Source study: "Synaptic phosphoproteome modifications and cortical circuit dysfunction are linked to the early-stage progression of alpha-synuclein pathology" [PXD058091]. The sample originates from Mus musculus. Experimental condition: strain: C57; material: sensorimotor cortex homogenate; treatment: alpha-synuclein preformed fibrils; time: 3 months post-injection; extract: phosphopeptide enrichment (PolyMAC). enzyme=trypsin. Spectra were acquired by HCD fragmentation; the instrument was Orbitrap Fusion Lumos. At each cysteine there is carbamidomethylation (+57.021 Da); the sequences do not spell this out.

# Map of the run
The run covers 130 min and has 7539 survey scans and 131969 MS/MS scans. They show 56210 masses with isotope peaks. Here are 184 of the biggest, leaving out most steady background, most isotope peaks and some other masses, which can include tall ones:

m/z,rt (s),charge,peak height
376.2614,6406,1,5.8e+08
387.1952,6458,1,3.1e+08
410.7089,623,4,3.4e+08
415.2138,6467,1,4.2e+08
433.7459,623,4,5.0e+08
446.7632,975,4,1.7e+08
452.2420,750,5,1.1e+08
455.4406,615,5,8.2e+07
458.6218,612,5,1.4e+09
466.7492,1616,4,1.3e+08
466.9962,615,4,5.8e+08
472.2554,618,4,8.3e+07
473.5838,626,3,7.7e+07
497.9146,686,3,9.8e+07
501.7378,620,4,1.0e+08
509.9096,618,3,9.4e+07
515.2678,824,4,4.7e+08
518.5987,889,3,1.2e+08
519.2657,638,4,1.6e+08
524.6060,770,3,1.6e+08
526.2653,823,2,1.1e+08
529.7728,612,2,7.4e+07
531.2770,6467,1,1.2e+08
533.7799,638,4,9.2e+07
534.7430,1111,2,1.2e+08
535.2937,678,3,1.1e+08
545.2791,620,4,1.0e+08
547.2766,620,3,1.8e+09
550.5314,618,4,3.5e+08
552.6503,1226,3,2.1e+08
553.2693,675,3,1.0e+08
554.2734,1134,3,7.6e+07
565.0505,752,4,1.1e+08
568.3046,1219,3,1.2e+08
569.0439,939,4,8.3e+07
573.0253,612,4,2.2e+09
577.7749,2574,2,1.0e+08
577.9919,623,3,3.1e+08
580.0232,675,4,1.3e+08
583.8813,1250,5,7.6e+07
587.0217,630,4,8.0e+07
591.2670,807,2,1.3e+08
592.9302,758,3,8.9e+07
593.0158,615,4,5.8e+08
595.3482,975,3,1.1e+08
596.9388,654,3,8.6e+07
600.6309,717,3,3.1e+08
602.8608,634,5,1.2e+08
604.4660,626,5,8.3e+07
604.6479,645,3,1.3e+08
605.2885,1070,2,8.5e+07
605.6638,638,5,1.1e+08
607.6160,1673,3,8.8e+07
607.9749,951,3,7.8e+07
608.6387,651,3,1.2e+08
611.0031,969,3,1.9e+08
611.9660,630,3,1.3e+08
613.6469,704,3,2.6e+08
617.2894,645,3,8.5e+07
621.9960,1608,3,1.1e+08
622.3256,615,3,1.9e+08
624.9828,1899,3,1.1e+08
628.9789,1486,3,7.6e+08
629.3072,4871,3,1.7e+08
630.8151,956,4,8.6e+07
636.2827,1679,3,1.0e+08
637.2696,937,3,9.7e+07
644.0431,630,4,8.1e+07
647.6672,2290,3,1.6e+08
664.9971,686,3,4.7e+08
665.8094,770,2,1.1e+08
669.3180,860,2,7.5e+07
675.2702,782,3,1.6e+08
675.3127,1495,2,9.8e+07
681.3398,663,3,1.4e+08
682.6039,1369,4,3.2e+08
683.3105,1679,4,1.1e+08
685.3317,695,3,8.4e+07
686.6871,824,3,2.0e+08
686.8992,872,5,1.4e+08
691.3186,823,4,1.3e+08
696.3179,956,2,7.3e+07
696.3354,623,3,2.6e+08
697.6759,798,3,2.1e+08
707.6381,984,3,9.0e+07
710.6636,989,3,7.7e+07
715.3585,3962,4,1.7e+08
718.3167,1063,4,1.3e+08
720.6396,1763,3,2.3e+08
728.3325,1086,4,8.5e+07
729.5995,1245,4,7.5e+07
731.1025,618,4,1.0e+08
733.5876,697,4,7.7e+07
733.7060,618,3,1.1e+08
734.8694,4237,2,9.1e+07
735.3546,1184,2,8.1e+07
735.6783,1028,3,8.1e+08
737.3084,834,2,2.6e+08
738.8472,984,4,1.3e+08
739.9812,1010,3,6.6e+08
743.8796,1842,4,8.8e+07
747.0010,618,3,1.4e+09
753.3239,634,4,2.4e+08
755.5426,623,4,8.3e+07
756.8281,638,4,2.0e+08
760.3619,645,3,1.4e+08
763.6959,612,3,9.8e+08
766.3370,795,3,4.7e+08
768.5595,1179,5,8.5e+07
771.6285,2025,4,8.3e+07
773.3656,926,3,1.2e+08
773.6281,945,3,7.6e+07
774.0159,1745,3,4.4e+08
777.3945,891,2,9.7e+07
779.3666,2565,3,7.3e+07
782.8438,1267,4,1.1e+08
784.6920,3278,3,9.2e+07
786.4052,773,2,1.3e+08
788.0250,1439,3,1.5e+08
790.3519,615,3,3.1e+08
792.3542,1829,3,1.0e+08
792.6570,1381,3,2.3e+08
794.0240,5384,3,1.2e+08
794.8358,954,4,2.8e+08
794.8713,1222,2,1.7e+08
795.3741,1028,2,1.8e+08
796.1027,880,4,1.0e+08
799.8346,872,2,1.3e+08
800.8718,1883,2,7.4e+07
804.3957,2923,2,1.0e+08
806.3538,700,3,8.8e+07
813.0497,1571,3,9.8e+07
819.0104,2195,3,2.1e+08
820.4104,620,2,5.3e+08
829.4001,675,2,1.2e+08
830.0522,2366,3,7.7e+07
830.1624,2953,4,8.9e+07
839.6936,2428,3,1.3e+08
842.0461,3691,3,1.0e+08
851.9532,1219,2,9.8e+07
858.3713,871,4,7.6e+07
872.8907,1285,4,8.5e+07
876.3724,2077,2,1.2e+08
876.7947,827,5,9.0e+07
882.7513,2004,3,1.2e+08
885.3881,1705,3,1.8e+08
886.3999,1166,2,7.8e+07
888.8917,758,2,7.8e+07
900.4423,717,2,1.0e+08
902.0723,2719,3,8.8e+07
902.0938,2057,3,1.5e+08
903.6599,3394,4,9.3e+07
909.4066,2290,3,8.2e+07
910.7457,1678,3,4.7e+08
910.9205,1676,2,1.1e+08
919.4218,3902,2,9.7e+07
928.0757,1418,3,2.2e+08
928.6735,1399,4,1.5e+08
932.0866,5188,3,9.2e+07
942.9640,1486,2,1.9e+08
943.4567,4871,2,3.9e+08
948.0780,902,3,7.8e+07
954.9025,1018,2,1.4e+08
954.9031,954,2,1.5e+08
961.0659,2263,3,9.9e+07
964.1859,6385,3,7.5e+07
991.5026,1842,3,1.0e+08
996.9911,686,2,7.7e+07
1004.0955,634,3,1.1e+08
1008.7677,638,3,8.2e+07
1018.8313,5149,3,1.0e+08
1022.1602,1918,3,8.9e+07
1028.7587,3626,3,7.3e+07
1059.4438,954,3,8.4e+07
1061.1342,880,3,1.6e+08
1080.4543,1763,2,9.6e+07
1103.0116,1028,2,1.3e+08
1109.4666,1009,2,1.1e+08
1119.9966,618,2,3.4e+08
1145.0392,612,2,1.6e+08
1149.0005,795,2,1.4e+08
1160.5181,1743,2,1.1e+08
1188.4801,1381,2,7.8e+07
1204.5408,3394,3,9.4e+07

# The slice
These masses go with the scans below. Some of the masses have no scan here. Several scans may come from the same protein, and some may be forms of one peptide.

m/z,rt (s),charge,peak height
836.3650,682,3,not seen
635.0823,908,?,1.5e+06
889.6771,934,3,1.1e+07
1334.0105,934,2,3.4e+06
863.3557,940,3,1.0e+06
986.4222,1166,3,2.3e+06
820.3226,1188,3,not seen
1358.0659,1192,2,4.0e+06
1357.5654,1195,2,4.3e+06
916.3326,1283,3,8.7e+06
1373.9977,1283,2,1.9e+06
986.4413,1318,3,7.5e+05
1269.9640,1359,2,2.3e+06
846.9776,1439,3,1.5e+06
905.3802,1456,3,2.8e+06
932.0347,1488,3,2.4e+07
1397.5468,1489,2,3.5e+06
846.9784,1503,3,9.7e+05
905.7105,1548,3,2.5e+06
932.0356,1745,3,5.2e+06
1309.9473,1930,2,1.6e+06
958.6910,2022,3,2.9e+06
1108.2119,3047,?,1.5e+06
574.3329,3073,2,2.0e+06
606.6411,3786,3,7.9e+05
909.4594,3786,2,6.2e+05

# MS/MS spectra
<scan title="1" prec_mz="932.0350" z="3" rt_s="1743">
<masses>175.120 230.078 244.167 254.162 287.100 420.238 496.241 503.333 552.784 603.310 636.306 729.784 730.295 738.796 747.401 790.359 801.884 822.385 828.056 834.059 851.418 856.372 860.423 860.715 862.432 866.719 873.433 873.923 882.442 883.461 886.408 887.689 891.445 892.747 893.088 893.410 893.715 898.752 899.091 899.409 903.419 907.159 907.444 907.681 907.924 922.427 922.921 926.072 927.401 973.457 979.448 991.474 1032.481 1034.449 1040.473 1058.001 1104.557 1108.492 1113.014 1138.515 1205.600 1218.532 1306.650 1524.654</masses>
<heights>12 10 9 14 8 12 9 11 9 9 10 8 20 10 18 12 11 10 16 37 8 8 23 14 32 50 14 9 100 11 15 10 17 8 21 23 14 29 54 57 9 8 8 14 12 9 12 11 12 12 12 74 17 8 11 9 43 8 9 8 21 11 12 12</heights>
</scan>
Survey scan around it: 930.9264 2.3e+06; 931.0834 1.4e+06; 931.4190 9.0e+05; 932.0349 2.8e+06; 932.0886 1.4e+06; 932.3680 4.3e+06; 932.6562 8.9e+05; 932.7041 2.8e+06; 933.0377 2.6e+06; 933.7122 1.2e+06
Rank 1: NDGVKES[Phospho]S[Phospho]ES[Phospho]TNTTIEDEDTKVR
P(correct): 50%
Alternative assignments: NDGVKES[Phospho]S[Phospho]EST[Phospho]NTTIEDEDTKVR (15%); NDGVKES[Phospho]SES[Phospho]T[Phospho]NTTIEDEDTKVR (10%); NDGVKESS[Phospho]ES[Phospho]T[Phospho]NTTIEDEDTKVR (5%)
Same sequence; the site is what is uncertain.
Source protein: Calcium/calmodulin-dependent protein kinase type II subunit alpha (Camk2a, P11798)
Ions assigned for the first candidate: 175.120 is y1, 230.078 is b2, 287.100 is b3, 496.241 is y8++, 503.333 is y4, 552.784 is y9++, 603.310 is y10++, 747.401 is y6, 862.432 is y7, 973.457 is y8-H2O, 991.474 is y8, 1104.557 is y9, 1205.600 is y10, 1306.650 is y11

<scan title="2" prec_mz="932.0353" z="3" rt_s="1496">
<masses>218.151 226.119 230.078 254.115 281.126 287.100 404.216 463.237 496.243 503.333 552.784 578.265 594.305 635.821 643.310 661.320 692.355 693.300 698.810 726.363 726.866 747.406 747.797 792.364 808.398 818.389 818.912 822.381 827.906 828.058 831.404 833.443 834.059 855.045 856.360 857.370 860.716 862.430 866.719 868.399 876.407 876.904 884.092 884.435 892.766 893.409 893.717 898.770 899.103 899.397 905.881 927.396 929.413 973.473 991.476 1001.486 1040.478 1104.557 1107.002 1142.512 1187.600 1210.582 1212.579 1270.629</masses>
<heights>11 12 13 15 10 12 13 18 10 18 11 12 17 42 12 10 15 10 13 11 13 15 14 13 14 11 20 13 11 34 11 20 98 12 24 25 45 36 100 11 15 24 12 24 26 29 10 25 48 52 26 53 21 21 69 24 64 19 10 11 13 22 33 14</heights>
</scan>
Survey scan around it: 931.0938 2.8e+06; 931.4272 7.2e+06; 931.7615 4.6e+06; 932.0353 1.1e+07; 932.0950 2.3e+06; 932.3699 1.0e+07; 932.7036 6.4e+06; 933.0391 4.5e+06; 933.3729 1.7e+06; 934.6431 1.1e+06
Rank 1: NDGVKESSES[Phospho]T[Phospho]NTT[Phospho]IEDEDTKVR
P(correct): 15%
Alternative assignments: NDGVKES[Phospho]SEST[Phospho]NTT[Phospho]IEDEDTKVR (10%); NDGVKES[Phospho]S[Phospho]ESTNTT[Phospho]IEDEDTKVR (10%); NDGVKESS[Phospho]EST[Phospho]NTT[Phospho]IEDEDTKVR (10%)
Same sequence; the site is what is uncertain.
Source protein: Calcium/calmodulin-dependent protein kinase type II subunit alpha (Camk2a, P11798), if the peptide is right
Ions assigned for the first candidate: 230.078 is b2, 287.100 is b3, 496.243 is y8++, 503.333 is y4, 552.784 is y9++, 594.305 is y10-H3PO4++, 643.310 is b6, 747.406 is y6, 792.364 is y13-H3PO4++, 862.430 is y7, 973.473 is y8-H2O, 991.476 is y8, 1104.557 is y9, 1187.600 is y10-H3PO4

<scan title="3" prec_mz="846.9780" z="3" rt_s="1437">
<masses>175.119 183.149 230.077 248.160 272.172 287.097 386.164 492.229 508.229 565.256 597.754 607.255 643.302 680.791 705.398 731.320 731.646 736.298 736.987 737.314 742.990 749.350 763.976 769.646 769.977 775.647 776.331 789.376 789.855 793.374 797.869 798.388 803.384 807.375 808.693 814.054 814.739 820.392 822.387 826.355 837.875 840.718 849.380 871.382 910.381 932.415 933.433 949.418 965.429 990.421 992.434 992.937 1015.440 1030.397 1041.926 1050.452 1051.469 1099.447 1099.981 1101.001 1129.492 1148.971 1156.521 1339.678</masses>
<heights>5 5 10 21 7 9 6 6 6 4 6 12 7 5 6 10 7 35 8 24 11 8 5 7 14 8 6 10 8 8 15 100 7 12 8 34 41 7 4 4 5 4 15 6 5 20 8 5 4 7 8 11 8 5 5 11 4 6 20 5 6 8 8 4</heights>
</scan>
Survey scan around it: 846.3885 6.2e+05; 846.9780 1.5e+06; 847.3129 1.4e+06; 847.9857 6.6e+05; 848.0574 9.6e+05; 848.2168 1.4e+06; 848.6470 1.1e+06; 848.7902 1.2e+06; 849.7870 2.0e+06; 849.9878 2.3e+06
Rank 1: NDGVKESS[Phospho]EST[Phospho]NTT[Phospho]IEDEDTK
P(correct): 15%
Alternative assignments: NDGVKES[Phospho]SEST[Phospho]NTT[Phospho]IEDEDTK (15%); NDGVKESS[Phospho]ES[Phospho]TNTT[Phospho]IEDEDTK (10%); NDGVKESSES[Phospho]T[Phospho]NTT[Phospho]IEDEDTK (10%)
Same sequence; the site is what is uncertain.
Source protein: Calcium/calmodulin-dependent protein kinase type II subunit alpha (Camk2a, P11798), if the peptide is right
Ions assigned for the first candidate: 230.077 is b2, 248.160 is y2, 287.097 is b3, 386.164 is b4, 492.229 is y4, 607.255 is y5, 643.302 is b6, 736.298 is y6, 849.380 is y7, 932.415 is y8-H3PO4, 1015.440 is b10-H3PO4, 1030.397 is y8

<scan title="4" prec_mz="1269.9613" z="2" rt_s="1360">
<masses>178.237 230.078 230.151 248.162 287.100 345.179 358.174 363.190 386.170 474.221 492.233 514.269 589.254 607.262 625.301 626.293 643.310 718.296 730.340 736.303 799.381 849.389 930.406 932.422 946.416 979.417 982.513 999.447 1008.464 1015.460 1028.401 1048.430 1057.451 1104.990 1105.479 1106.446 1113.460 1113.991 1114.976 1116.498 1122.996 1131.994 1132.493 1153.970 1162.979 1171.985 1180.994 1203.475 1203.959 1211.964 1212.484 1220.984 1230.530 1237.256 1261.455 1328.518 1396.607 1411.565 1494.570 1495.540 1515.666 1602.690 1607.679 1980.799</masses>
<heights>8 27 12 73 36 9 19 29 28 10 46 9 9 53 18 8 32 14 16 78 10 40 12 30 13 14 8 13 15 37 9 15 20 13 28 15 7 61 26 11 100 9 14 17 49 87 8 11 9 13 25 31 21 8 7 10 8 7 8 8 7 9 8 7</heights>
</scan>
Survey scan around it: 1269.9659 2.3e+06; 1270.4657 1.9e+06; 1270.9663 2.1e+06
Rank 1: NDGVKESSES[Phospho]TNT[Phospho]T[Phospho]IEDEDTK
P(correct): 70%
Alternative assignments: NDGVKESSEST[Phospho]NT[Phospho]T[Phospho]IEDEDTK (20%); NDGVKESSES[Phospho]T[Phospho]NTT[Phospho]IEDEDTK (5%)
Same sequence; the site is what is uncertain.
Source protein: Calcium/calmodulin-dependent protein kinase type II subunit alpha (Camk2a, P11798)
Ions assigned for the first candidate: 230.078 is b2, 230.151 is y2-H2O, 248.162 is y2, 287.100 is b3, 345.179 is y3-H2O, 358.174 is a4, 363.190 is y3, 386.170 is b4, 474.221 is y4-H2O, 492.233 is y4, 514.269 is b5, 589.254 is y5-H2O, 607.262 is y5, 625.301 is b6-H2O, 643.310 is b6, 718.296 is y6-H2O, 730.340 is b7, 736.303 is y6, 849.389 is y7, 932.422 is y8-H3PO4, 946.416 is b9, 1028.401 is y17-H3PO4++, 1106.446 is y19-H3PO4++, 1116.498 is b11-H3PO4, 1220.984 is prec-H3PO4++, 1230.530 is b12-H3PO4, 1261.455 is prec-NH3++, 1328.518 is b12, 1495.540 is y12-H3PO4

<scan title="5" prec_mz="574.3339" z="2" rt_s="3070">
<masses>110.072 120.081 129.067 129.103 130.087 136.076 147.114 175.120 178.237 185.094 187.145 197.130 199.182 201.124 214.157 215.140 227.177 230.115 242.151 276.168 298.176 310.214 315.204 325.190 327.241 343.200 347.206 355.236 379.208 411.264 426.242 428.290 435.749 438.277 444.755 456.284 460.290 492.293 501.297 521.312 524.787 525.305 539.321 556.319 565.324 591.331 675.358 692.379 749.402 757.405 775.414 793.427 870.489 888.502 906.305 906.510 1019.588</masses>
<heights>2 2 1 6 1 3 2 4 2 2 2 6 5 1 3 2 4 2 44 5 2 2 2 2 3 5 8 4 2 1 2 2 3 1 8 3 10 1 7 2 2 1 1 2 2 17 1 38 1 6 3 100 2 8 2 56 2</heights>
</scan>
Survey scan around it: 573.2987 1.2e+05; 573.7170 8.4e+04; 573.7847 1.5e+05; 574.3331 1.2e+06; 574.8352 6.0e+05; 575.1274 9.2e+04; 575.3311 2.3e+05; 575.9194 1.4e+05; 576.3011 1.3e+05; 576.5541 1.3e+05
Rank 1: GAILTTMLATR
P(correct): 99%
Source protein: Calcium/calmodulin-dependent protein kinase type II subunit alpha (Camk2a, P11798) (or a close relative)
Ions assigned: 129.067 is b2, 175.120 is y1, 187.145 is int LT-CO, 197.130 is int LT-H2O, 199.182 is int IL-CO, 214.157 is a3, 215.140 is int LT, 227.177 is int IL, 242.151 is b3, 276.168 is y2, 327.241 is a4, 347.206 is y3, 355.236 is b4, 428.290 is a5, 438.277 is b5-H2O, 444.755 is y8-H2O++, 456.284 is b5, 460.290 is y4, 501.297 is y9-H2O++, 539.321 is b6-H2O, 565.324 is prec-H2O++, 591.331 is y5, 675.358 is y6-NH3, 692.379 is y6, 775.414 is y7-H2O, 793.427 is y7, 888.502 is y8-H2O, 906.510 is y8, 1019.588 is y9

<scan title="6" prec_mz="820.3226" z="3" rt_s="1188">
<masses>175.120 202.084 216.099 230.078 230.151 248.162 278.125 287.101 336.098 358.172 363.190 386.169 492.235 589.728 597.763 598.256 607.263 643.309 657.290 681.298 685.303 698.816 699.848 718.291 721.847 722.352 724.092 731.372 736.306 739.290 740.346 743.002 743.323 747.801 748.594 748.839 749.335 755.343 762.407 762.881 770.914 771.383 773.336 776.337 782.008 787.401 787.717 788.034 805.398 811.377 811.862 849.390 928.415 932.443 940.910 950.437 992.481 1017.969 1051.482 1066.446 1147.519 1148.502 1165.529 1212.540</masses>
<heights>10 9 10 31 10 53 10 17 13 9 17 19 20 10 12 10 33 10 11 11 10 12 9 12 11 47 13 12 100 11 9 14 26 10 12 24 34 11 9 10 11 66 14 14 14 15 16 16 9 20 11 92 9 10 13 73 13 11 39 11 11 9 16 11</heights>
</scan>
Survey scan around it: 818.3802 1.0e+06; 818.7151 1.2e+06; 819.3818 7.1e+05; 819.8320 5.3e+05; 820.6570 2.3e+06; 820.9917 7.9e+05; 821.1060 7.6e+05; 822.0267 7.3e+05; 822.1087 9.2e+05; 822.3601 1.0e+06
Rank 1: NDGVKES[Phospho]SES[Phospho]TNTTIEDEDTK
P(correct): 45%
Alternative assignments: NDGVKESS[Phospho]ES[Phospho]TNTTIEDEDTK (25%); NDGVKES[Phospho]S[Phospho]ESTNTTIEDEDTK (25%)
Same sequence; the site is what is uncertain.
Source protein: Calcium/calmodulin-dependent protein kinase type II subunit alpha (Camk2a, P11798)
Ions assigned for the first candidate: 202.084 is a2, 216.099 is int TN, 230.078 is b2, 230.151 is y2-H2O, 248.162 is y2, 287.101 is b3, 358.172 is a4, 363.190 is y3, 386.169 is b4, 492.235 is y4, 607.263 is y5, 643.309 is b6, 718.291 is y6-H2O, 736.306 is y6, 776.337 is y14-H3PO4++, 849.390 is y7, 928.415 is b9-H3PO4, 950.437 is y8, 1051.482 is y9, 1147.519 is y10-H2O, 1148.502 is y10-NH3, 1165.529 is y10

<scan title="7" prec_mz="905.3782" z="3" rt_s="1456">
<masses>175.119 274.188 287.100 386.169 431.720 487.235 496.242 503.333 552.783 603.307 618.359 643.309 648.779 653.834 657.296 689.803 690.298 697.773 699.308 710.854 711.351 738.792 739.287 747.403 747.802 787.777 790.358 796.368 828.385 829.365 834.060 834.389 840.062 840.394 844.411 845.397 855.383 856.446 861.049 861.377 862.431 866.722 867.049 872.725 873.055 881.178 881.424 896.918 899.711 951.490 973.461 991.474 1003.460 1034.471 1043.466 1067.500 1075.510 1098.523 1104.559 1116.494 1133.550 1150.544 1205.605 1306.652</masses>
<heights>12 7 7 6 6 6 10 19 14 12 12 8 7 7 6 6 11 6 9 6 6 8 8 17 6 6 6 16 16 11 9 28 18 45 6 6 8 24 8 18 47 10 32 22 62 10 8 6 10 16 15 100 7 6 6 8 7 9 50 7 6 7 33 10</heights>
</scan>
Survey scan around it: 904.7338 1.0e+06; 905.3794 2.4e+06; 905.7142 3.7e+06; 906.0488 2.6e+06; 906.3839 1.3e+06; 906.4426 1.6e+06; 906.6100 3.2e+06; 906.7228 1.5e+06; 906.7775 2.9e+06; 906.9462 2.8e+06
Rank 1: NDGVKES[Phospho]S[Phospho]ESTNTTIEDEDTKVR
P(correct): 30%
Alternative assignments: NDGVKESS[Phospho]ES[Phospho]TNTTIEDEDTKVR (20%); NDGVKES[Phospho]SES[Phospho]TNTTIEDEDTKVR (20%); NDGVKESSES[Phospho]T[Phospho]NTTIEDEDTKVR (10%)
Same sequence; the site is what is uncertain.
Source protein: Calcium/calmodulin-dependent protein kinase type II subunit alpha (Camk2a, P11798)
Ions assigned for the first candidate: 175.119 is y1, 274.188 is y2, 287.100 is b3, 386.169 is b4, 431.720 is y7++, 487.235 is y8-H2O++, 496.242 is y8++, 503.333 is y4, 552.783 is y9++, 603.307 is y10++, 618.359 is y5, 643.309 is b6, 653.834 is y11++, 710.854 is y12++, 711.351 is y12++ iso1, 747.403 is y6, 845.397 is y7-NH3, 862.431 is y7, 872.725 is prec-H3PO4+++, 873.055 is prec-H3PO4+++ iso1, 899.711 is prec-NH3+++, 973.461 is y8-H2O, 991.474 is y8, 1104.559 is y9, 1205.605 is y10, 1306.652 is y11

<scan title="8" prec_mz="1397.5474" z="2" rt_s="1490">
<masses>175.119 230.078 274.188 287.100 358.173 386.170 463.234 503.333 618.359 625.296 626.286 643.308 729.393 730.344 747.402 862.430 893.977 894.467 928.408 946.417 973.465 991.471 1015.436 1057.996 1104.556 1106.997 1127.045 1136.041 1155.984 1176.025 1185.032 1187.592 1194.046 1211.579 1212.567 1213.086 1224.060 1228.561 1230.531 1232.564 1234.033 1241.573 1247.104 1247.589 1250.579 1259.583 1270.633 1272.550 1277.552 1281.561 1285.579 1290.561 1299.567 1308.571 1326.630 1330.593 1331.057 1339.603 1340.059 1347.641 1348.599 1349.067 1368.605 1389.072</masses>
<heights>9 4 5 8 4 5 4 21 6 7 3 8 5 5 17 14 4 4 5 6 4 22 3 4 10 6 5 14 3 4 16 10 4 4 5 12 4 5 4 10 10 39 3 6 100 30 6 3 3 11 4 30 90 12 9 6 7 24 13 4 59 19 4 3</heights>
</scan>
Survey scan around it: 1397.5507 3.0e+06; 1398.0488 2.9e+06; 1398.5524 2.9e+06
Rank 1: NDGVKESSES[Phospho]TNT[Phospho]T[Phospho]IEDEDTKVR
P(correct): 65%
Alternative assignments: NDGVKESSEST[Phospho]NT[Phospho]T[Phospho]IEDEDTKVR (20%); NDGVKESSES[Phospho]T[Phospho]NTT[Phospho]IEDEDTKVR (5%)
Same sequence; the site is what is uncertain.
Source protein: Calcium/calmodulin-dependent protein kinase type II subunit alpha (Camk2a, P11798)
Ions assigned for the first candidate: 175.119 is y1, 230.078 is b2, 274.188 is y2, 287.100 is b3, 358.173 is a4, 386.170 is b4, 503.333 is y4, 618.359 is y5, 625.296 is b6-H2O, 626.286 is b6-NH3, 643.308 is b6, 729.393 is y6-H2O, 730.344 is b7, 747.402 is y6, 862.430 is y7, 928.408 is b9-H2O, 946.417 is b9, 973.465 is y8-H2O, 991.471 is y8, 1015.436 is b10-H3PO4, 1104.556 is y9, 1155.984 is y19-H3PO4++, 1187.592 is y10-H3PO4, 1230.531 is b12-H3PO4, 1234.033 is y21-H3PO4++, 1285.579 is y10, 1368.605 is y11-H3PO4

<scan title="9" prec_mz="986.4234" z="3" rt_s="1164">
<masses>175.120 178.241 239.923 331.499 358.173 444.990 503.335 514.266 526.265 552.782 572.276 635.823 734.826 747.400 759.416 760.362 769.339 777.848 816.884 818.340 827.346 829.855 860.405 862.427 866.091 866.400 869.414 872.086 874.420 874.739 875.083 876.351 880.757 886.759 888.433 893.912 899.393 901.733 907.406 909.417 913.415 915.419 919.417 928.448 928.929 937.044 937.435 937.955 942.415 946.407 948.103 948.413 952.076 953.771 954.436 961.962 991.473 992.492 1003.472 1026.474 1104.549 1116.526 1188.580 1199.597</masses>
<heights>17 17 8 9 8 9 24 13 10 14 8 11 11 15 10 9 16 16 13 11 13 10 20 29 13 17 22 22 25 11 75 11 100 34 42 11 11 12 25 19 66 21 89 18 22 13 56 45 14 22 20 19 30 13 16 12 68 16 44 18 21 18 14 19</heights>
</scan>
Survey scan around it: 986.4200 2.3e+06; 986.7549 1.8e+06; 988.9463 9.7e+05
Rank 1: S[Phospho]SSSVQLM[Oxidation]ESSESTN[Deamidated]TTIEDEDTKVR
P(correct): 30%
Alternative assignments: S[Phospho]SSSVQ[Deamidated]LM[Oxidation]ESSESTNTTIEDEDTKVR (25%); S[Phospho]SSSVQLM[Oxidation]ESSESTNTTIEDEDTKVR as its M+1 isotope (15%); SSSS[Phospho]VQLM[Oxidation]ESSESTNTTIEDEDTKVR as its M+1 isotope (10%)
Source protein: a variant or close relative of Calcium/calmodulin-dependent protein kinase type II subunit alpha (Camk2a, P11798), if the peptide is right
Ions assigned for the first candidate: 175.120 is y1, 503.335 is y4, 552.782 is y9++, 747.400 is y6, 862.427 is y7, 913.415 is y16++, 948.413 is y17-NH3++, 953.771 is prec-H3PO4+++, 991.473 is y8, 1104.549 is y9, 1188.580 is y10-NH3

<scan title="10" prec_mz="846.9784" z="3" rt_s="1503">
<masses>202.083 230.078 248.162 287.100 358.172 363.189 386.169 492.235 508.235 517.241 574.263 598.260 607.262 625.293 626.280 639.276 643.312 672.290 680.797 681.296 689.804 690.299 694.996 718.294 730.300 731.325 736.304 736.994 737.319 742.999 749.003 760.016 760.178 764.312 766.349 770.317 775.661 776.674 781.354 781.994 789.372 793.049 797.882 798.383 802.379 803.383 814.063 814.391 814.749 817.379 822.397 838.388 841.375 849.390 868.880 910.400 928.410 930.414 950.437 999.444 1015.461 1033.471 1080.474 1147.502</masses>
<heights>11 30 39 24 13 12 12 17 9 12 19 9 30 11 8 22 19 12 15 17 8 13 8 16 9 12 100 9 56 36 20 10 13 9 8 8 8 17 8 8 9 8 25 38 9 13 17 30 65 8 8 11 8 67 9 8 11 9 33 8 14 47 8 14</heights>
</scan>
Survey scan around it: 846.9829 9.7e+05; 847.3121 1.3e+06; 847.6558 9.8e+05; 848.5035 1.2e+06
Rank 1: NDGVKES[Phospho]SES[Phospho]TNT[Phospho]TIEDEDTK
P(correct): 40%
Alternative assignments: NDGVKESS[Phospho]ES[Phospho]TNT[Phospho]TIEDEDTK (35%); NDGVKESSES[Phospho]T[Phospho]NT[Phospho]TIEDEDTK (10%); NDGVKES[Phospho]S[Phospho]ESTNT[Phospho]TIEDEDTK (5%)
Same sequence; the site is what is uncertain.
Source protein: Calcium/calmodulin-dependent protein kinase type II subunit alpha (Camk2a, P11798)
Ions assigned for the first candidate: 202.083 is a2, 230.078 is b2, 248.162 is y2, 287.100 is b3, 358.172 is a4, 363.189 is y3, 386.169 is b4, 492.235 is y4, 517.241 is y9-H3PO4++, 574.263 is y10-H3PO4++, 607.262 is y5, 625.293 is b6-H2O, 626.280 is b6-NH3, 643.312 is b6, 718.294 is y6-H2O, 736.304 is y6, 849.390 is y7, 928.410 is b9-H3PO4, 950.437 is y8, 1033.471 is y9-H3PO4

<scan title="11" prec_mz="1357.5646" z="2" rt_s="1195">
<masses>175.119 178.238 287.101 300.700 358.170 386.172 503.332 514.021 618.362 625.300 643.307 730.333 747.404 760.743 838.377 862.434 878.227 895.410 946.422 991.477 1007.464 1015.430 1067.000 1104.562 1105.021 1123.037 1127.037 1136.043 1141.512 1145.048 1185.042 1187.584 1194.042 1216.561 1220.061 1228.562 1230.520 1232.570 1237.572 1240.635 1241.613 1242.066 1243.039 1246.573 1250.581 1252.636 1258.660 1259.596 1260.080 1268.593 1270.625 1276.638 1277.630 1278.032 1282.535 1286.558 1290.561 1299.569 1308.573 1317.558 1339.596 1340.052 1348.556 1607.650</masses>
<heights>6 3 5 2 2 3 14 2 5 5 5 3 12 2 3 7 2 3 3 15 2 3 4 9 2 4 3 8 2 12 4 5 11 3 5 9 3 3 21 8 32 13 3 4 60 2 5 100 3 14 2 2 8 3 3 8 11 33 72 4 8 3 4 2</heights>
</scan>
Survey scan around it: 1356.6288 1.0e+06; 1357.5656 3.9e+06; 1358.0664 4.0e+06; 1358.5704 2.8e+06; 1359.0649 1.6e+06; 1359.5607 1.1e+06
Rank 1: NDGVKESSES[Phospho]TNTT[Phospho]IEDEDTKVR
P(correct): 40%
Alternative assignments: NDGVKESSES[Phospho]TNT[Phospho]TIEDEDTKVR (20%); NDGVKESSEST[Phospho]NTT[Phospho]IEDEDTKVR (10%); NDGVKESSESTNT[Phospho]T[Phospho]IEDEDTKVR (5%)
Same sequence; the site is what is uncertain.
Source protein: Calcium/calmodulin-dependent protein kinase type II subunit alpha (Camk2a, P11798), if the peptide is right
Ions assigned for the first candidate: 175.119 is y1, 287.101 is b3, 386.172 is b4, 503.332 is y4, 618.362 is y5, 625.300 is b6-H2O, 643.307 is b6, 730.333 is b7, 747.404 is y6, 862.434 is y7, 946.422 is b9, 991.477 is y8, 1015.430 is b10-H3PO4, 1104.562 is y9, 1187.584 is y10-H3PO4, 1194.042 is y21-H3PO4++, 1230.520 is b12-H3PO4, 1243.039 is y21++, 1308.573 is prec-H3PO4++, 1348.556 is prec-H2O++

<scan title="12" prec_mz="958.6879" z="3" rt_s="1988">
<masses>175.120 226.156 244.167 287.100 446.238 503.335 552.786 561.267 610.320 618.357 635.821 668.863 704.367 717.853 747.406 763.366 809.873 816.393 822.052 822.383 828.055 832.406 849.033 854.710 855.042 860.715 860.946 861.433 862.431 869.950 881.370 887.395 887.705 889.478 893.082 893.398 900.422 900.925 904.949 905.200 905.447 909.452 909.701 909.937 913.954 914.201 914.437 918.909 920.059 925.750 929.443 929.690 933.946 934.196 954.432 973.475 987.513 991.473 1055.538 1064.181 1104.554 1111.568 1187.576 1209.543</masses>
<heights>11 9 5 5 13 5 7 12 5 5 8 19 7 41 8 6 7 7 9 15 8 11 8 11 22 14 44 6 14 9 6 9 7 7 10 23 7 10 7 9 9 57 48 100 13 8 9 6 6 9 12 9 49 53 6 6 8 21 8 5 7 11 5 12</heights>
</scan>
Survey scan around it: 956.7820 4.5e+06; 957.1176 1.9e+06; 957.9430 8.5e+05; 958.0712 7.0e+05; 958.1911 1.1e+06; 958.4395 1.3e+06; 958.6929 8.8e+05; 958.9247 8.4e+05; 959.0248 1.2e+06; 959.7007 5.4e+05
Rank 1: NDGVKES[Phospho]S[Phospho]ES[Phospho]TNTT[Phospho]IEDEDTKVR
P(correct): 15%
Alternative assignments: NDGVKES[Phospho]S[Phospho]ES[Phospho]T[Phospho]NTTIEDEDTKVR (10%); NDGVKES[Phospho]S[Phospho]EST[Phospho]NTT[Phospho]IEDEDTKVR (10%); NDGVKES[Phospho]S[Phospho]ES[Phospho]TNT[Phospho]TIEDEDTKVR (10%)
Same sequence; the site is what is uncertain.
Source protein: Calcium/calmodulin-dependent protein kinase type II subunit alpha (Camk2a, P11798), if the peptide is right
Ions assigned for the first candidate: 175.120 is y1, 287.100 is b3, 503.335 is y4, 552.786 is y9++, 618.357 is y5, 747.406 is y6, 862.431 is y7, 973.475 is y8-H2O, 991.473 is y8, 1104.554 is y9, 1187.576 is y10-H3PO4

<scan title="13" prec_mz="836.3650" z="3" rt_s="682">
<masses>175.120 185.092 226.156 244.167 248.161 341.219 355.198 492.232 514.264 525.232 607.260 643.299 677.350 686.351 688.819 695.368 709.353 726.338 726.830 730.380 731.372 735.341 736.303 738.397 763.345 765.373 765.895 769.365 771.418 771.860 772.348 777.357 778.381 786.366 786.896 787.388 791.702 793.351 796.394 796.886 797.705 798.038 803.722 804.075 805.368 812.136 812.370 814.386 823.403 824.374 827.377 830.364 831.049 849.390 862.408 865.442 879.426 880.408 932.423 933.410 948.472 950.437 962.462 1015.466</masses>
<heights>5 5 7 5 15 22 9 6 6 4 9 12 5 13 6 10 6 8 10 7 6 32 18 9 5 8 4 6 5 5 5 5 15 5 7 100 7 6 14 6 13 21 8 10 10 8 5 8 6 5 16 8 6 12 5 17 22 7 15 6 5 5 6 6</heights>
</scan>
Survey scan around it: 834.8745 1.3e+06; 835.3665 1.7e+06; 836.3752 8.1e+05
Rank 1: KNDGVKESSESTNT[Phospho]TIEDEDTK
P(correct): 20%
Alternative assignments: KNDGVKESSES[Phospho]TNTTIEDEDTK (20%); KNDGVKESS[Phospho]ESTNTTIEDEDTK (15%); KNDGVKES[Phospho]SESTNTTIEDEDTK (10%)
Same sequence; the site is what is uncertain.
Source protein: Calcium/calmodulin-dependent protein kinase type II subunit alpha (Camk2a, P11798), if the peptide is right
Ions assigned for the first candidate: 248.161 is y2, 492.232 is y4, 514.264 is b5, 607.260 is y5, 688.819 is b13++, 736.303 is y6, 830.364 is prec-H2O+++, 849.390 is y7, 932.423 is y8-H2O, 933.410 is y8-NH3, 950.437 is y8

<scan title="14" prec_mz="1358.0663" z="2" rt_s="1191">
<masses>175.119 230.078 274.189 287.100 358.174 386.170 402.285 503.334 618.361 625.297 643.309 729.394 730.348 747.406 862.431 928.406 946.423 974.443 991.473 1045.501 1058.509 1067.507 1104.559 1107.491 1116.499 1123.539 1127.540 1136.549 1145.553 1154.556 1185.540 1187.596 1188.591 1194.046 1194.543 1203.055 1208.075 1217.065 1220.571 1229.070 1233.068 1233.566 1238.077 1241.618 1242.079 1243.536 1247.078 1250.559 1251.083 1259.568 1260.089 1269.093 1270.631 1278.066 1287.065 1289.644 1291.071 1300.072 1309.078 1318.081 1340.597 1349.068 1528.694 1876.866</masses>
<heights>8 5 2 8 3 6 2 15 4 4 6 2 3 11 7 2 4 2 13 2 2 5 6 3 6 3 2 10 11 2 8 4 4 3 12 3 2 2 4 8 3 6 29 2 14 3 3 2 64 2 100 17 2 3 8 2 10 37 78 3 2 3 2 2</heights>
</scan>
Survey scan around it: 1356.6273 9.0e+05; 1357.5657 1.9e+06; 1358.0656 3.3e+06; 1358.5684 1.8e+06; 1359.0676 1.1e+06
Rank 1: NDGVKESSES[Phospho]TNT[Phospho]TIEDEDTKVR as its M+1 isotope
P(correct): 20%
Alternative assignments: NDGVKESSES[Phospho]TNTT[Phospho]IEDEDTKVR as its M+1 isotope (15%); NDGVKESSES[Phospho]T[Phospho]NTTIEDEDTKVR as its M+1 isotope (15%); NDGVKESSEST[Phospho]NT[Phospho]TIEDEDTKVR as its M+1 isotope (10%)
Same sequence; the site is what is uncertain.
Source protein: Calcium/calmodulin-dependent protein kinase type II subunit alpha (Camk2a, P11798), if the peptide is right
Ions assigned for the first candidate: 175.119 is y1, 230.078 is b2, 274.189 is y2, 287.100 is b3, 358.174 is a4, 386.170 is b4, 402.285 is y3, 503.334 is y4, 618.361 is y5, 625.297 is b6-H2O, 643.309 is b6, 729.394 is y6-H2O, 747.406 is y6, 862.431 is y7, 928.406 is b9-H2O, 946.423 is b9, 974.443 is y8-NH3, 991.473 is y8, 1104.559 is y9, 1187.596 is y10-H2O, 1188.591 is y10-NH3, 1194.046 is y21-H3PO4++, 1194.543 is y21-H3PO4++ iso1

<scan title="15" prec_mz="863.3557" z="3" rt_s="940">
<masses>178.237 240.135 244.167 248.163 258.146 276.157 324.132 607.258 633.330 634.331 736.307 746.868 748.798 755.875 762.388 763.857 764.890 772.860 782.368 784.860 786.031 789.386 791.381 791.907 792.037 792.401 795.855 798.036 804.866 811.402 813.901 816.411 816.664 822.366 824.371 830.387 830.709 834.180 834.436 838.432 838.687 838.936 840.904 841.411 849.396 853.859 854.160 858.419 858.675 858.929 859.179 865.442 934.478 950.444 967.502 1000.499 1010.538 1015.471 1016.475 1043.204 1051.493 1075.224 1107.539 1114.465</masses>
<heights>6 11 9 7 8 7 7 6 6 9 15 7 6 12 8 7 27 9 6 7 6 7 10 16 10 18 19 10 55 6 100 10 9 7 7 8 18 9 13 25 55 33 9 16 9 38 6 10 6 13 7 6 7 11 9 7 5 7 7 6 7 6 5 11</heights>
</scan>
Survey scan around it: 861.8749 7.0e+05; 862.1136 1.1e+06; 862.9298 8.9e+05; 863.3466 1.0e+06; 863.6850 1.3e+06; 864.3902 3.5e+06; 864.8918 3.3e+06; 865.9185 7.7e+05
Rank 1: KNDGVKESSES[Phospho]T[Phospho]NTTIEDEDTK as its M+1 isotope
P(correct): 25%
Alternative assignments: KNDGVKESS[Phospho]ES[Phospho]TNTTIEDEDTK as its M+1 isotope (20%); KNDGVKESS[Phospho]EST[Phospho]NTTIEDEDTK as its M+1 isotope (10%); KNDGVKES[Phospho]SES[Phospho]TNTTIEDEDTK as its M+1 isotope (10%)
Same sequence; the site is what is uncertain.
Source protein: Calcium/calmodulin-dependent protein kinase type II subunit alpha (Camk2a, P11798), if the peptide is right
Ions assigned for the first candidate: 248.163 is y2, 607.258 is y5, 736.307 is y6, 841.411 is b8-NH3, 849.396 is y7, 950.444 is y8, 1051.493 is y9

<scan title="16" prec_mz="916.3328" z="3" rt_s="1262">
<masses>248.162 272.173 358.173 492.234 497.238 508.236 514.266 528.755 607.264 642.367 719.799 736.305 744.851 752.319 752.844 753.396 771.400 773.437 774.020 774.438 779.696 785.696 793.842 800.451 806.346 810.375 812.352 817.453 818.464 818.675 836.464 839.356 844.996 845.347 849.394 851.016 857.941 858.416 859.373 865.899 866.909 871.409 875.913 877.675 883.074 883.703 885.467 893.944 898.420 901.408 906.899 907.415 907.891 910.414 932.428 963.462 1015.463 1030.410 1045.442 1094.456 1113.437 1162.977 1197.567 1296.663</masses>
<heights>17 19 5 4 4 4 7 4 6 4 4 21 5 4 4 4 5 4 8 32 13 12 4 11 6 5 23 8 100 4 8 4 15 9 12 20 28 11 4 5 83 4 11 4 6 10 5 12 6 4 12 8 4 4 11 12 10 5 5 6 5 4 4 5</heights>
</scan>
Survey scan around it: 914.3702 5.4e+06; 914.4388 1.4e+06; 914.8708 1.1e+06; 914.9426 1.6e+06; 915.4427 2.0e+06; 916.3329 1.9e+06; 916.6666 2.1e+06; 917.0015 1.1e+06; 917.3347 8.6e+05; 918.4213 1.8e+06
Rank 1: KNDGVKES[Phospho]SES[Phospho]TNT[Phospho]T[Phospho]IEDEDTK
P(correct): 30%
Alternative assignments: KNDGVKESS[Phospho]ES[Phospho]TNT[Phospho]T[Phospho]IEDEDTK (25%); KNDGVKES[Phospho]SEST[Phospho]NT[Phospho]T[Phospho]IEDEDTK (10%); KNDGVKESS[Phospho]EST[Phospho]NT[Phospho]T[Phospho]IEDEDTK (10%)
Same sequence; the site is what is uncertain.
Source protein: Calcium/calmodulin-dependent protein kinase type II subunit alpha (Camk2a, P11798), if the peptide is right
Ions assigned for the first candidate: 248.162 is y2, 358.173 is b3, 492.234 is y4, 497.238 is b5-NH3, 514.266 is b5, 528.755 is b10-H3PO4++, 607.264 is y5, 642.367 is b6, 719.799 is b13-H3PO4++, 736.305 is y6, 753.396 is b7-H2O, 771.400 is b7, 849.394 is y7, 932.428 is y8-H3PO4, 1030.410 is y8, 1113.437 is y9-H3PO4

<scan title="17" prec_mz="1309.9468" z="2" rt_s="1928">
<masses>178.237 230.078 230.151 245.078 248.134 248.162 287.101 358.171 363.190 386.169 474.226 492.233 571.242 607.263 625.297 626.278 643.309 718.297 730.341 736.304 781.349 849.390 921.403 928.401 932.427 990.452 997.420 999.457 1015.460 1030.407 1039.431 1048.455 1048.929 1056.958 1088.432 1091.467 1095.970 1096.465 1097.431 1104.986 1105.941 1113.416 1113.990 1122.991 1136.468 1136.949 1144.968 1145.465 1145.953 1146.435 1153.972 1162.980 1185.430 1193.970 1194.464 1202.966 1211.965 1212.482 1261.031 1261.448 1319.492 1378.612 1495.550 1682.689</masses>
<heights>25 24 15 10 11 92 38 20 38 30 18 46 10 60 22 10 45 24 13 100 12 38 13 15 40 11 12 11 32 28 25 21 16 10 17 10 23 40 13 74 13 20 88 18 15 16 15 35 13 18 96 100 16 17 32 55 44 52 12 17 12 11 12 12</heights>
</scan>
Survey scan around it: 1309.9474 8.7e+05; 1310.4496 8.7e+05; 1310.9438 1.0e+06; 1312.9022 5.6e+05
Rank 1: NDGVKESS[Phospho]EST[Phospho]NT[Phospho]T[Phospho]IEDEDTK
P(correct): 40%
Alternative assignments: NDGVKESS[Phospho]ES[Phospho]T[Phospho]NTT[Phospho]IEDEDTK (35%); NDGVKESS[Phospho]ES[Phospho]TNT[Phospho]T[Phospho]IEDEDTK (15%)
Same sequence; the site is what is uncertain.
Source protein: Calcium/calmodulin-dependent protein kinase type II subunit alpha (Camk2a, P11798)
Ions assigned for the first candidate: 230.078 is b2, 230.151 is y2-H2O, 245.078 is int ED, 248.162 is y2, 287.101 is b3, 363.190 is y3, 386.169 is b4, 474.226 is y4-H2O, 492.233 is y4, 607.263 is y5, 625.297 is b6-H2O, 626.278 is b6-NH3, 643.309 is b6, 718.297 is y6-H2O, 730.341 is b7, 736.304 is y6, 849.390 is y7, 928.401 is b9-H3PO4, 932.427 is y8-H3PO4, 1030.407 is y8, 1113.416 is b10

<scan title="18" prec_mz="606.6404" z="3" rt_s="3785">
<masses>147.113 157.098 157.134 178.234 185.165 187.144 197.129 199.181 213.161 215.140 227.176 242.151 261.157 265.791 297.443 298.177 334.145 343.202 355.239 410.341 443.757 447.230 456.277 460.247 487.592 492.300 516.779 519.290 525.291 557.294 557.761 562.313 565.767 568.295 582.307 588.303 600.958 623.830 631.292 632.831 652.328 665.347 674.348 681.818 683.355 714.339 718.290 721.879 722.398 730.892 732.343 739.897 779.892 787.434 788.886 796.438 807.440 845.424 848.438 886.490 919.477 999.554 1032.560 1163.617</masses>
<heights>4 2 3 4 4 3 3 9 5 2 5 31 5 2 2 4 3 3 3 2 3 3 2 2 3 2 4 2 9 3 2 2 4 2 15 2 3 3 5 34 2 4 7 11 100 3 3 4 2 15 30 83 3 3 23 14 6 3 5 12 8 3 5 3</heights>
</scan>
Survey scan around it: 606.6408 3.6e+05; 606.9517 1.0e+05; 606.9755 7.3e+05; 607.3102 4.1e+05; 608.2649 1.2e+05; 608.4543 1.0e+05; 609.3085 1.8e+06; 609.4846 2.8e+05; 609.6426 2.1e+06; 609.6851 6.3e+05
Rank 1: GAILTTMLATRNFS[Phospho]GGK
P(correct): 85%
Alternative assignments: GAILTTMLAT[Phospho]RNFSGGK (15%)
Same sequence; the site is what is uncertain.
Source protein: Calcium/calmodulin-dependent protein kinase type II subunit alpha (Camk2a, P11798)
Ions assigned for the first candidate: 147.113 is y1, 187.144 is int LT-CO, 197.129 is int LT-H2O, 199.181 is int IL-CO, 215.140 is int LT, 227.176 is int IL, 242.151 is b3, 261.157 is y3, 334.145 is int TTM, 355.239 is b4, 447.230 is int LTTM, 460.247 is y9-H3PO4++, 516.779 is y10-H3PO4++, 565.767 is y10++, 582.307 is y11-H3PO4++, 600.958 is prec-NH3+++, 631.292 is y11++, 632.831 is y12-H3PO4++, 681.818 is y12++, 683.355 is y13-H3PO4++, 732.343 is y13++, 739.897 is y14-H3PO4++, 788.886 is y14++, 796.438 is y15-H3PO4++, 845.424 is y15++, 848.438 is y8-H3PO4, 919.477 is y9-H3PO4, 1032.560 is y10-H3PO4, 1163.617 is y11-H3PO4

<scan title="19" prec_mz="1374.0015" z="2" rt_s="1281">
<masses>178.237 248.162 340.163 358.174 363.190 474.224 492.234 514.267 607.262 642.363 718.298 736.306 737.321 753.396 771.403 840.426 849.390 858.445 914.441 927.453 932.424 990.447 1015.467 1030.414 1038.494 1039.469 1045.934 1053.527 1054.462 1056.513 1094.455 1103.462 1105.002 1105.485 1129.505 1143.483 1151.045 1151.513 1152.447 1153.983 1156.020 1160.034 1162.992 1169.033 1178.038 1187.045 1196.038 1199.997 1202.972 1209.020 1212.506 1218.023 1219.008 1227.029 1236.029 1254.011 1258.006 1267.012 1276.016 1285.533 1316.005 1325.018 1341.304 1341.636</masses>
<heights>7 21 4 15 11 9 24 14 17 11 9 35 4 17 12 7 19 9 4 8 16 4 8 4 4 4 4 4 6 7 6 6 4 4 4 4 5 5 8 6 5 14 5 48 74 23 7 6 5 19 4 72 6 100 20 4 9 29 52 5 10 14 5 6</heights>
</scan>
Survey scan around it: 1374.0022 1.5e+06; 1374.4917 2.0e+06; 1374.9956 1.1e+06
Rank 1: KNDGVKESS[Phospho]ES[Phospho]T[Phospho]NTT[Phospho]IEDEDTK
P(correct): 50%
Alternative assignments: KNDGVKESS[Phospho]ES[Phospho]TNT[Phospho]T[Phospho]IEDEDTK (15%); KNDGVKESS[Phospho]EST[Phospho]NT[Phospho]T[Phospho]IEDEDTK (10%); KNDGVKES[Phospho]SES[Phospho]T[Phospho]NTT[Phospho]IEDEDTK (5%)
Same sequence; the site is what is uncertain.
Source protein: Calcium/calmodulin-dependent protein kinase type II subunit alpha (Camk2a, P11798)
Ions assigned for the first candidate: 248.162 is y2, 340.163 is b3-H2O, 358.174 is b3, 363.190 is y3, 474.224 is y4-H2O, 492.234 is y4, 514.267 is b5, 607.262 is y5, 642.363 is b6, 718.298 is y6-H2O, 736.306 is y6, 753.396 is b7-H2O, 771.403 is b7, 840.426 is b8-H2O, 849.390 is y7, 858.445 is b8, 927.453 is b9-H3PO4, 932.424 is y8-H3PO4, 1030.414 is y8, 1056.513 is b10-H3PO4, 1325.018 is prec-H3PO4++

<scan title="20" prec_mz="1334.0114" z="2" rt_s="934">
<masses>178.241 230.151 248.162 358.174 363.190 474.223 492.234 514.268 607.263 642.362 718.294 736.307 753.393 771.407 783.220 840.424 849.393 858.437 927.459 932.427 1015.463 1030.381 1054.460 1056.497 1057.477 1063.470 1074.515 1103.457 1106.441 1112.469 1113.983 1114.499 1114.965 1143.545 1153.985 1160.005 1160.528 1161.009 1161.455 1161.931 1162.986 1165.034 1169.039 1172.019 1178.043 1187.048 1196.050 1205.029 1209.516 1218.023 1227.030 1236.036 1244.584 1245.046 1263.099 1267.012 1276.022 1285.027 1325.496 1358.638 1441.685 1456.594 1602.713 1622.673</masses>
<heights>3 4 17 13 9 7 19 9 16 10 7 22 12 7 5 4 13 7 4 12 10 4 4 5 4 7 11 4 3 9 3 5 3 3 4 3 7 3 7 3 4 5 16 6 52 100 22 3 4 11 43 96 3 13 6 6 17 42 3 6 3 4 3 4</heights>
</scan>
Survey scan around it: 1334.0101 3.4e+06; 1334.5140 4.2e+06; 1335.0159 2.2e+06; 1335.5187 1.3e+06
Rank 1: KNDGVKESSES[Phospho]TNT[Phospho]T[Phospho]IEDEDTK
P(correct): 70%
Alternative assignments: KNDGVKESSEST[Phospho]NT[Phospho]T[Phospho]IEDEDTK (15%); KNDGVKESS[Phospho]ESTNT[Phospho]T[Phospho]IEDEDTK (5%)
Same sequence; the site is what is uncertain.
Source protein: Calcium/calmodulin-dependent protein kinase type II subunit alpha (Camk2a, P11798)
Ions assigned for the first candidate: 230.151 is y2-H2O, 248.162 is y2, 358.174 is b3, 363.190 is y3, 474.223 is y4-H2O, 492.234 is y4, 514.268 is b5, 607.263 is y5, 642.362 is b6, 718.294 is y6-H2O, 736.307 is y6, 753.393 is b7-H2O, 771.407 is b7, 840.424 is b8-H2O, 849.393 is y7, 858.437 is b8, 927.459 is b9-H2O, 932.427 is y8-H3PO4, 1056.497 is b10-H2O, 1057.477 is b10-NH3, 1074.515 is b10, 1106.441 is y19-H3PO4++, 1143.545 is b11-H3PO4, 1161.455 is b20-H3PO4++, 1244.584 is b12-H3PO4, 1285.027 is prec-H3PO4++, 1325.496 is prec-NH3++, 1358.638 is b13-H3PO4, 1456.594 is b13

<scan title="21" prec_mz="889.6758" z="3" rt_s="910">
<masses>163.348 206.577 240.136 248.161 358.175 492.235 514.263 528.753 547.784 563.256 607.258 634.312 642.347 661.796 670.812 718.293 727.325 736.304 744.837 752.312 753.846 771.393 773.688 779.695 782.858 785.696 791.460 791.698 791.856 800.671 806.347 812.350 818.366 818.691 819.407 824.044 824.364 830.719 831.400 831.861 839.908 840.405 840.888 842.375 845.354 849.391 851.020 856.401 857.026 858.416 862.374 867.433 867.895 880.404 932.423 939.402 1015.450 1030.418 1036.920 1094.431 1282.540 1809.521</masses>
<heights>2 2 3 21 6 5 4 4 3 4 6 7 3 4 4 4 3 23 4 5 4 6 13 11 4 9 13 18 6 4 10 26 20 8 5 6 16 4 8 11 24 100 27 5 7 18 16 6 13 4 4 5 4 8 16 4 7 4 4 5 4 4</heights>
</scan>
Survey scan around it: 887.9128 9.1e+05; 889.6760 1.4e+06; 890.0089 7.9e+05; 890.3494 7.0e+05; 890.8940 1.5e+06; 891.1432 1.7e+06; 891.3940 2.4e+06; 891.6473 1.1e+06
Rank 1: KNDGVKESS[Phospho]ES[Phospho]TNTT[Phospho]IEDEDTK
P(correct): 20%
Alternative assignments: KNDGVKES[Phospho]SES[Phospho]TNTT[Phospho]IEDEDTK (20%); KNDGVKESS[Phospho]EST[Phospho]NTT[Phospho]IEDEDTK (10%); KNDGVKES[Phospho]SEST[Phospho]NTT[Phospho]IEDEDTK (10%)
Same sequence; the site is what is uncertain.
Source protein: Calcium/calmodulin-dependent protein kinase type II subunit alpha (Camk2a, P11798), if the peptide is right
Ions assigned for the first candidate: 248.161 is y2, 358.175 is b3, 492.235 is y4, 514.263 is b5, 528.753 is b10-H3PO4++, 607.258 is y5, 642.347 is b6, 718.293 is y6-H2O, 736.304 is y6, 771.393 is b7, 840.405 is b8-H2O, 849.391 is y7, 857.026 is prec-H3PO4+++, 858.416 is b8, 932.423 is y8-H3PO4, 1030.418 is y8

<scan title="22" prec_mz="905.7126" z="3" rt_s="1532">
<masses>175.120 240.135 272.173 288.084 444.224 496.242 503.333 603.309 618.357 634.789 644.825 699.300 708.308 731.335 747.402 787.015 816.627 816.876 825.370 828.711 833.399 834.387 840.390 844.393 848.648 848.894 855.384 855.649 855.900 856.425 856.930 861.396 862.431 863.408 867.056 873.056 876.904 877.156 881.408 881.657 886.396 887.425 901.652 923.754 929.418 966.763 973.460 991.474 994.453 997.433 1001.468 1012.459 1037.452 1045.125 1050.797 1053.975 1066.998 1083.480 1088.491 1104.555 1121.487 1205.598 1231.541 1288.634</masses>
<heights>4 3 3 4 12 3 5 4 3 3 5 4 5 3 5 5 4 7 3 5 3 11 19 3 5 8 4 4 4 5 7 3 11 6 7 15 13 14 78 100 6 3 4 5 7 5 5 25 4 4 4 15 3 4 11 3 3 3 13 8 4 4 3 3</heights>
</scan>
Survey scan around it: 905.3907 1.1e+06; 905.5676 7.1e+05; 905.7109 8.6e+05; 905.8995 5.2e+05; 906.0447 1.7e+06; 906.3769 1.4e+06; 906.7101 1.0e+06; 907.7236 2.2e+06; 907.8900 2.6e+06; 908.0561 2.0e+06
Rank 1: N[Deamidated]DGVKES[Phospho]SESTNT[Phospho]TIEDEDTKVR
P(correct): 20%
Alternative assignments: NDGVKESSES[Phospho]TNT[Phospho]TIEDEDTKVR as its M+1 isotope (15%); NDGVKES[Phospho]SESTNT[Phospho]TIEDEDTKVR as its M+1 isotope (15%); NDGVKESS[Phospho]ESTNT[Phospho]TIEDEDTKVR as its M+1 isotope (10%)
Source protein: Calcium/calmodulin-dependent protein kinase type II subunit alpha (Camk2a, P11798), if the peptide is right
Ions assigned for the first candidate: 175.120 is y1, 288.084 is b3, 496.242 is y8++, 503.333 is y4, 603.309 is y10++, 618.357 is y5, 644.825 is y11-H3PO4++, 747.402 is y6, 862.431 is y7, 973.460 is y8-H2O, 991.474 is y8, 1104.555 is y9, 1205.598 is y10, 1288.634 is y11-H3PO4

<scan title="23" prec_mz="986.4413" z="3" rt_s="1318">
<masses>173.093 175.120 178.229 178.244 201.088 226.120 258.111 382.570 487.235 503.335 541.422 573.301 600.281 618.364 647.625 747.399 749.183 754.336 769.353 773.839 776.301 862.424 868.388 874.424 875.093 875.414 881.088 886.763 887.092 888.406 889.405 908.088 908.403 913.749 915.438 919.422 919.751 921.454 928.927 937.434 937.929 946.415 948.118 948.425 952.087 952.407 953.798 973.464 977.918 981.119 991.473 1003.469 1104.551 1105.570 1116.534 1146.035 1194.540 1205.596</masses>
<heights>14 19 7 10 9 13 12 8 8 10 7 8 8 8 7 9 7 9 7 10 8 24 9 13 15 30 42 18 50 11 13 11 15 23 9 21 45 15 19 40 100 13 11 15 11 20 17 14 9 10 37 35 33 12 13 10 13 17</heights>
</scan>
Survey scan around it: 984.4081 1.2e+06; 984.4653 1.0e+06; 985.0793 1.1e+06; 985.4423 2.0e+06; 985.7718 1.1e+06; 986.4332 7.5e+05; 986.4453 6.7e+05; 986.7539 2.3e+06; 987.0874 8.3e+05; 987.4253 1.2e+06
Rank 1: S[Phospho]SSSVQLM[Oxidation]ESSESTNTTIEDEDTKVR as its M+1 isotope
P(correct): 25%
Alternative assignments: SSSS[Phospho]VQLM[Oxidation]ESSESTNTTIEDEDTKVR as its M+1 isotope (20%); SSS[Phospho]SVQLM[Oxidation]ESSESTNTTIEDEDTKVR as its M+1 isotope (15%); SS[Phospho]SSVQLM[Oxidation]ESSESTNTTIEDEDTKVR as its M+1 isotope (15%)
Same sequence; the site is what is uncertain.
Source protein: a variant or close relative of Calcium/calmodulin-dependent protein kinase type II subunit alpha (Camk2a, P11798), if the peptide is right
Ions assigned for the first candidate: 175.120 is y1, 487.235 is y8-H2O++, 503.335 is y4, 618.364 is y5, 747.399 is y6, 862.424 is y7, 973.464 is y8-H2O, 991.473 is y8, 1104.551 is y9, 1205.596 is y10

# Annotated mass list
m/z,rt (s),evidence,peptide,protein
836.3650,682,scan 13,KNDGVKESSESTNT[Phospho]TIEDEDTK (only a guess),"Camk2a, if the peptide is right"
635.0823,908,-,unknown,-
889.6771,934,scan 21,KNDGVKESS[Phospho]ES[Phospho]TNTT[Phospho]IEDEDTK (only a guess),"Camk2a, if the peptide is right"
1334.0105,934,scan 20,KNDGVKESSES[Phospho]TNT[Phospho]T[Phospho]IEDEDTK (site uncertain),Camk2a
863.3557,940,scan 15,KNDGVKESSES[Phospho]T[Phospho]NTTIEDEDTK as its M+1 isotope (only a guess),"Camk2a, if the peptide is right"
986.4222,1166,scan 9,S[Phospho]SSSVQLM[Oxidation]ESSESTN[Deamidated]TTIEDEDTKVR (only a guess),"a variant or close relative of Camk2a, if the peptide is right"
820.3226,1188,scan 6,NDGVKES[Phospho]SES[Phospho]TNTTIEDEDTK (site uncertain),Camk2a
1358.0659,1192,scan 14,NDGVKESSES[Phospho]TNT[Phospho]TIEDEDTKVR as its M+1 isotope (only a guess),"Camk2a, if the peptide is right"
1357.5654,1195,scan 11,NDGVKESSES[Phospho]TNTT[Phospho]IEDEDTKVR (only a guess),"Camk2a, if the peptide is right"
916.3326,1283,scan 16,KNDGVKES[Phospho]SES[Phospho]TNT[Phospho]T[Phospho]IEDEDTK (only a guess),"Camk2a, if the peptide is right"
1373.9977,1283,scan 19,KNDGVKESS[Phospho]ES[Phospho]T[Phospho]NTT[Phospho]IEDEDTK (site uncertain),Camk2a
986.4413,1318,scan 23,S[Phospho]SSSVQLM[Oxidation]ESSESTNTTIEDEDTKVR as its M+1 isotope (only a guess),"a variant or close relative of Camk2a, if the peptide is right"
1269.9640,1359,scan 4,NDGVKESSES[Phospho]TNT[Phospho]T[Phospho]IEDEDTK (site uncertain),Camk2a
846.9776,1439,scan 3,NDGVKESS[Phospho]EST[Phospho]NTT[Phospho]IEDEDTK (only a guess),"Camk2a, if the peptide is right"
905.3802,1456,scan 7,NDGVKES[Phospho]S[Phospho]ESTNTTIEDEDTKVR (site uncertain),Camk2a
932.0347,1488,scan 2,NDGVKESSES[Phospho]T[Phospho]NTT[Phospho]IEDEDTKVR (only a guess),"Camk2a, if the peptide is right"
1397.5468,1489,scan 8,NDGVKESSES[Phospho]TNT[Phospho]T[Phospho]IEDEDTKVR (site uncertain),Camk2a
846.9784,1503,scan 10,NDGVKES[Phospho]SES[Phospho]TNT[Phospho]TIEDEDTK (site uncertain),Camk2a
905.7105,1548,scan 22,N[Deamidated]DGVKES[Phospho]SESTNT[Phospho]TIEDEDTKVR (only a guess),"Camk2a, if the peptide is right"
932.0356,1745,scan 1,NDGVKES[Phospho]S[Phospho]ES[Phospho]TNTTIEDEDTKVR (site uncertain),Camk2a
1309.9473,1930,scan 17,NDGVKESS[Phospho]EST[Phospho]NT[Phospho]T[Phospho]IEDEDTK (site uncertain),Camk2a
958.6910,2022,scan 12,NDGVKES[Phospho]S[Phospho]ES[Phospho]TNTT[Phospho]IEDEDTKVR (only a guess),"Camk2a, if the peptide is right"
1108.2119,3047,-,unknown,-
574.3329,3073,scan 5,GAILTTMLATR,Camk2a (or a close relative)
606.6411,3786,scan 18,GAILTTMLATRNFS[Phospho]GGK (site uncertain),Camk2a
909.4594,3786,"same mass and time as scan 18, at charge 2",GAILTTMLATRNFS[Phospho]GGK (site uncertain),Camk2a

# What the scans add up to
- Scans 1, 4, 5, 6, 7, 8, 10, 17, 18, 19 and 20: 5 peptides of Calcium/calmodulin-dependent protein kinase type II subunit alpha (Camk2a, P11798). These scans cover residues 301-317 and 323-346 of its 478 residues. 1 of the peptides could also come from a close relative. Scans 2, 3, 9, 11, 12, 13, 14, 15, 16, 21, 22 and 23 may belong here too.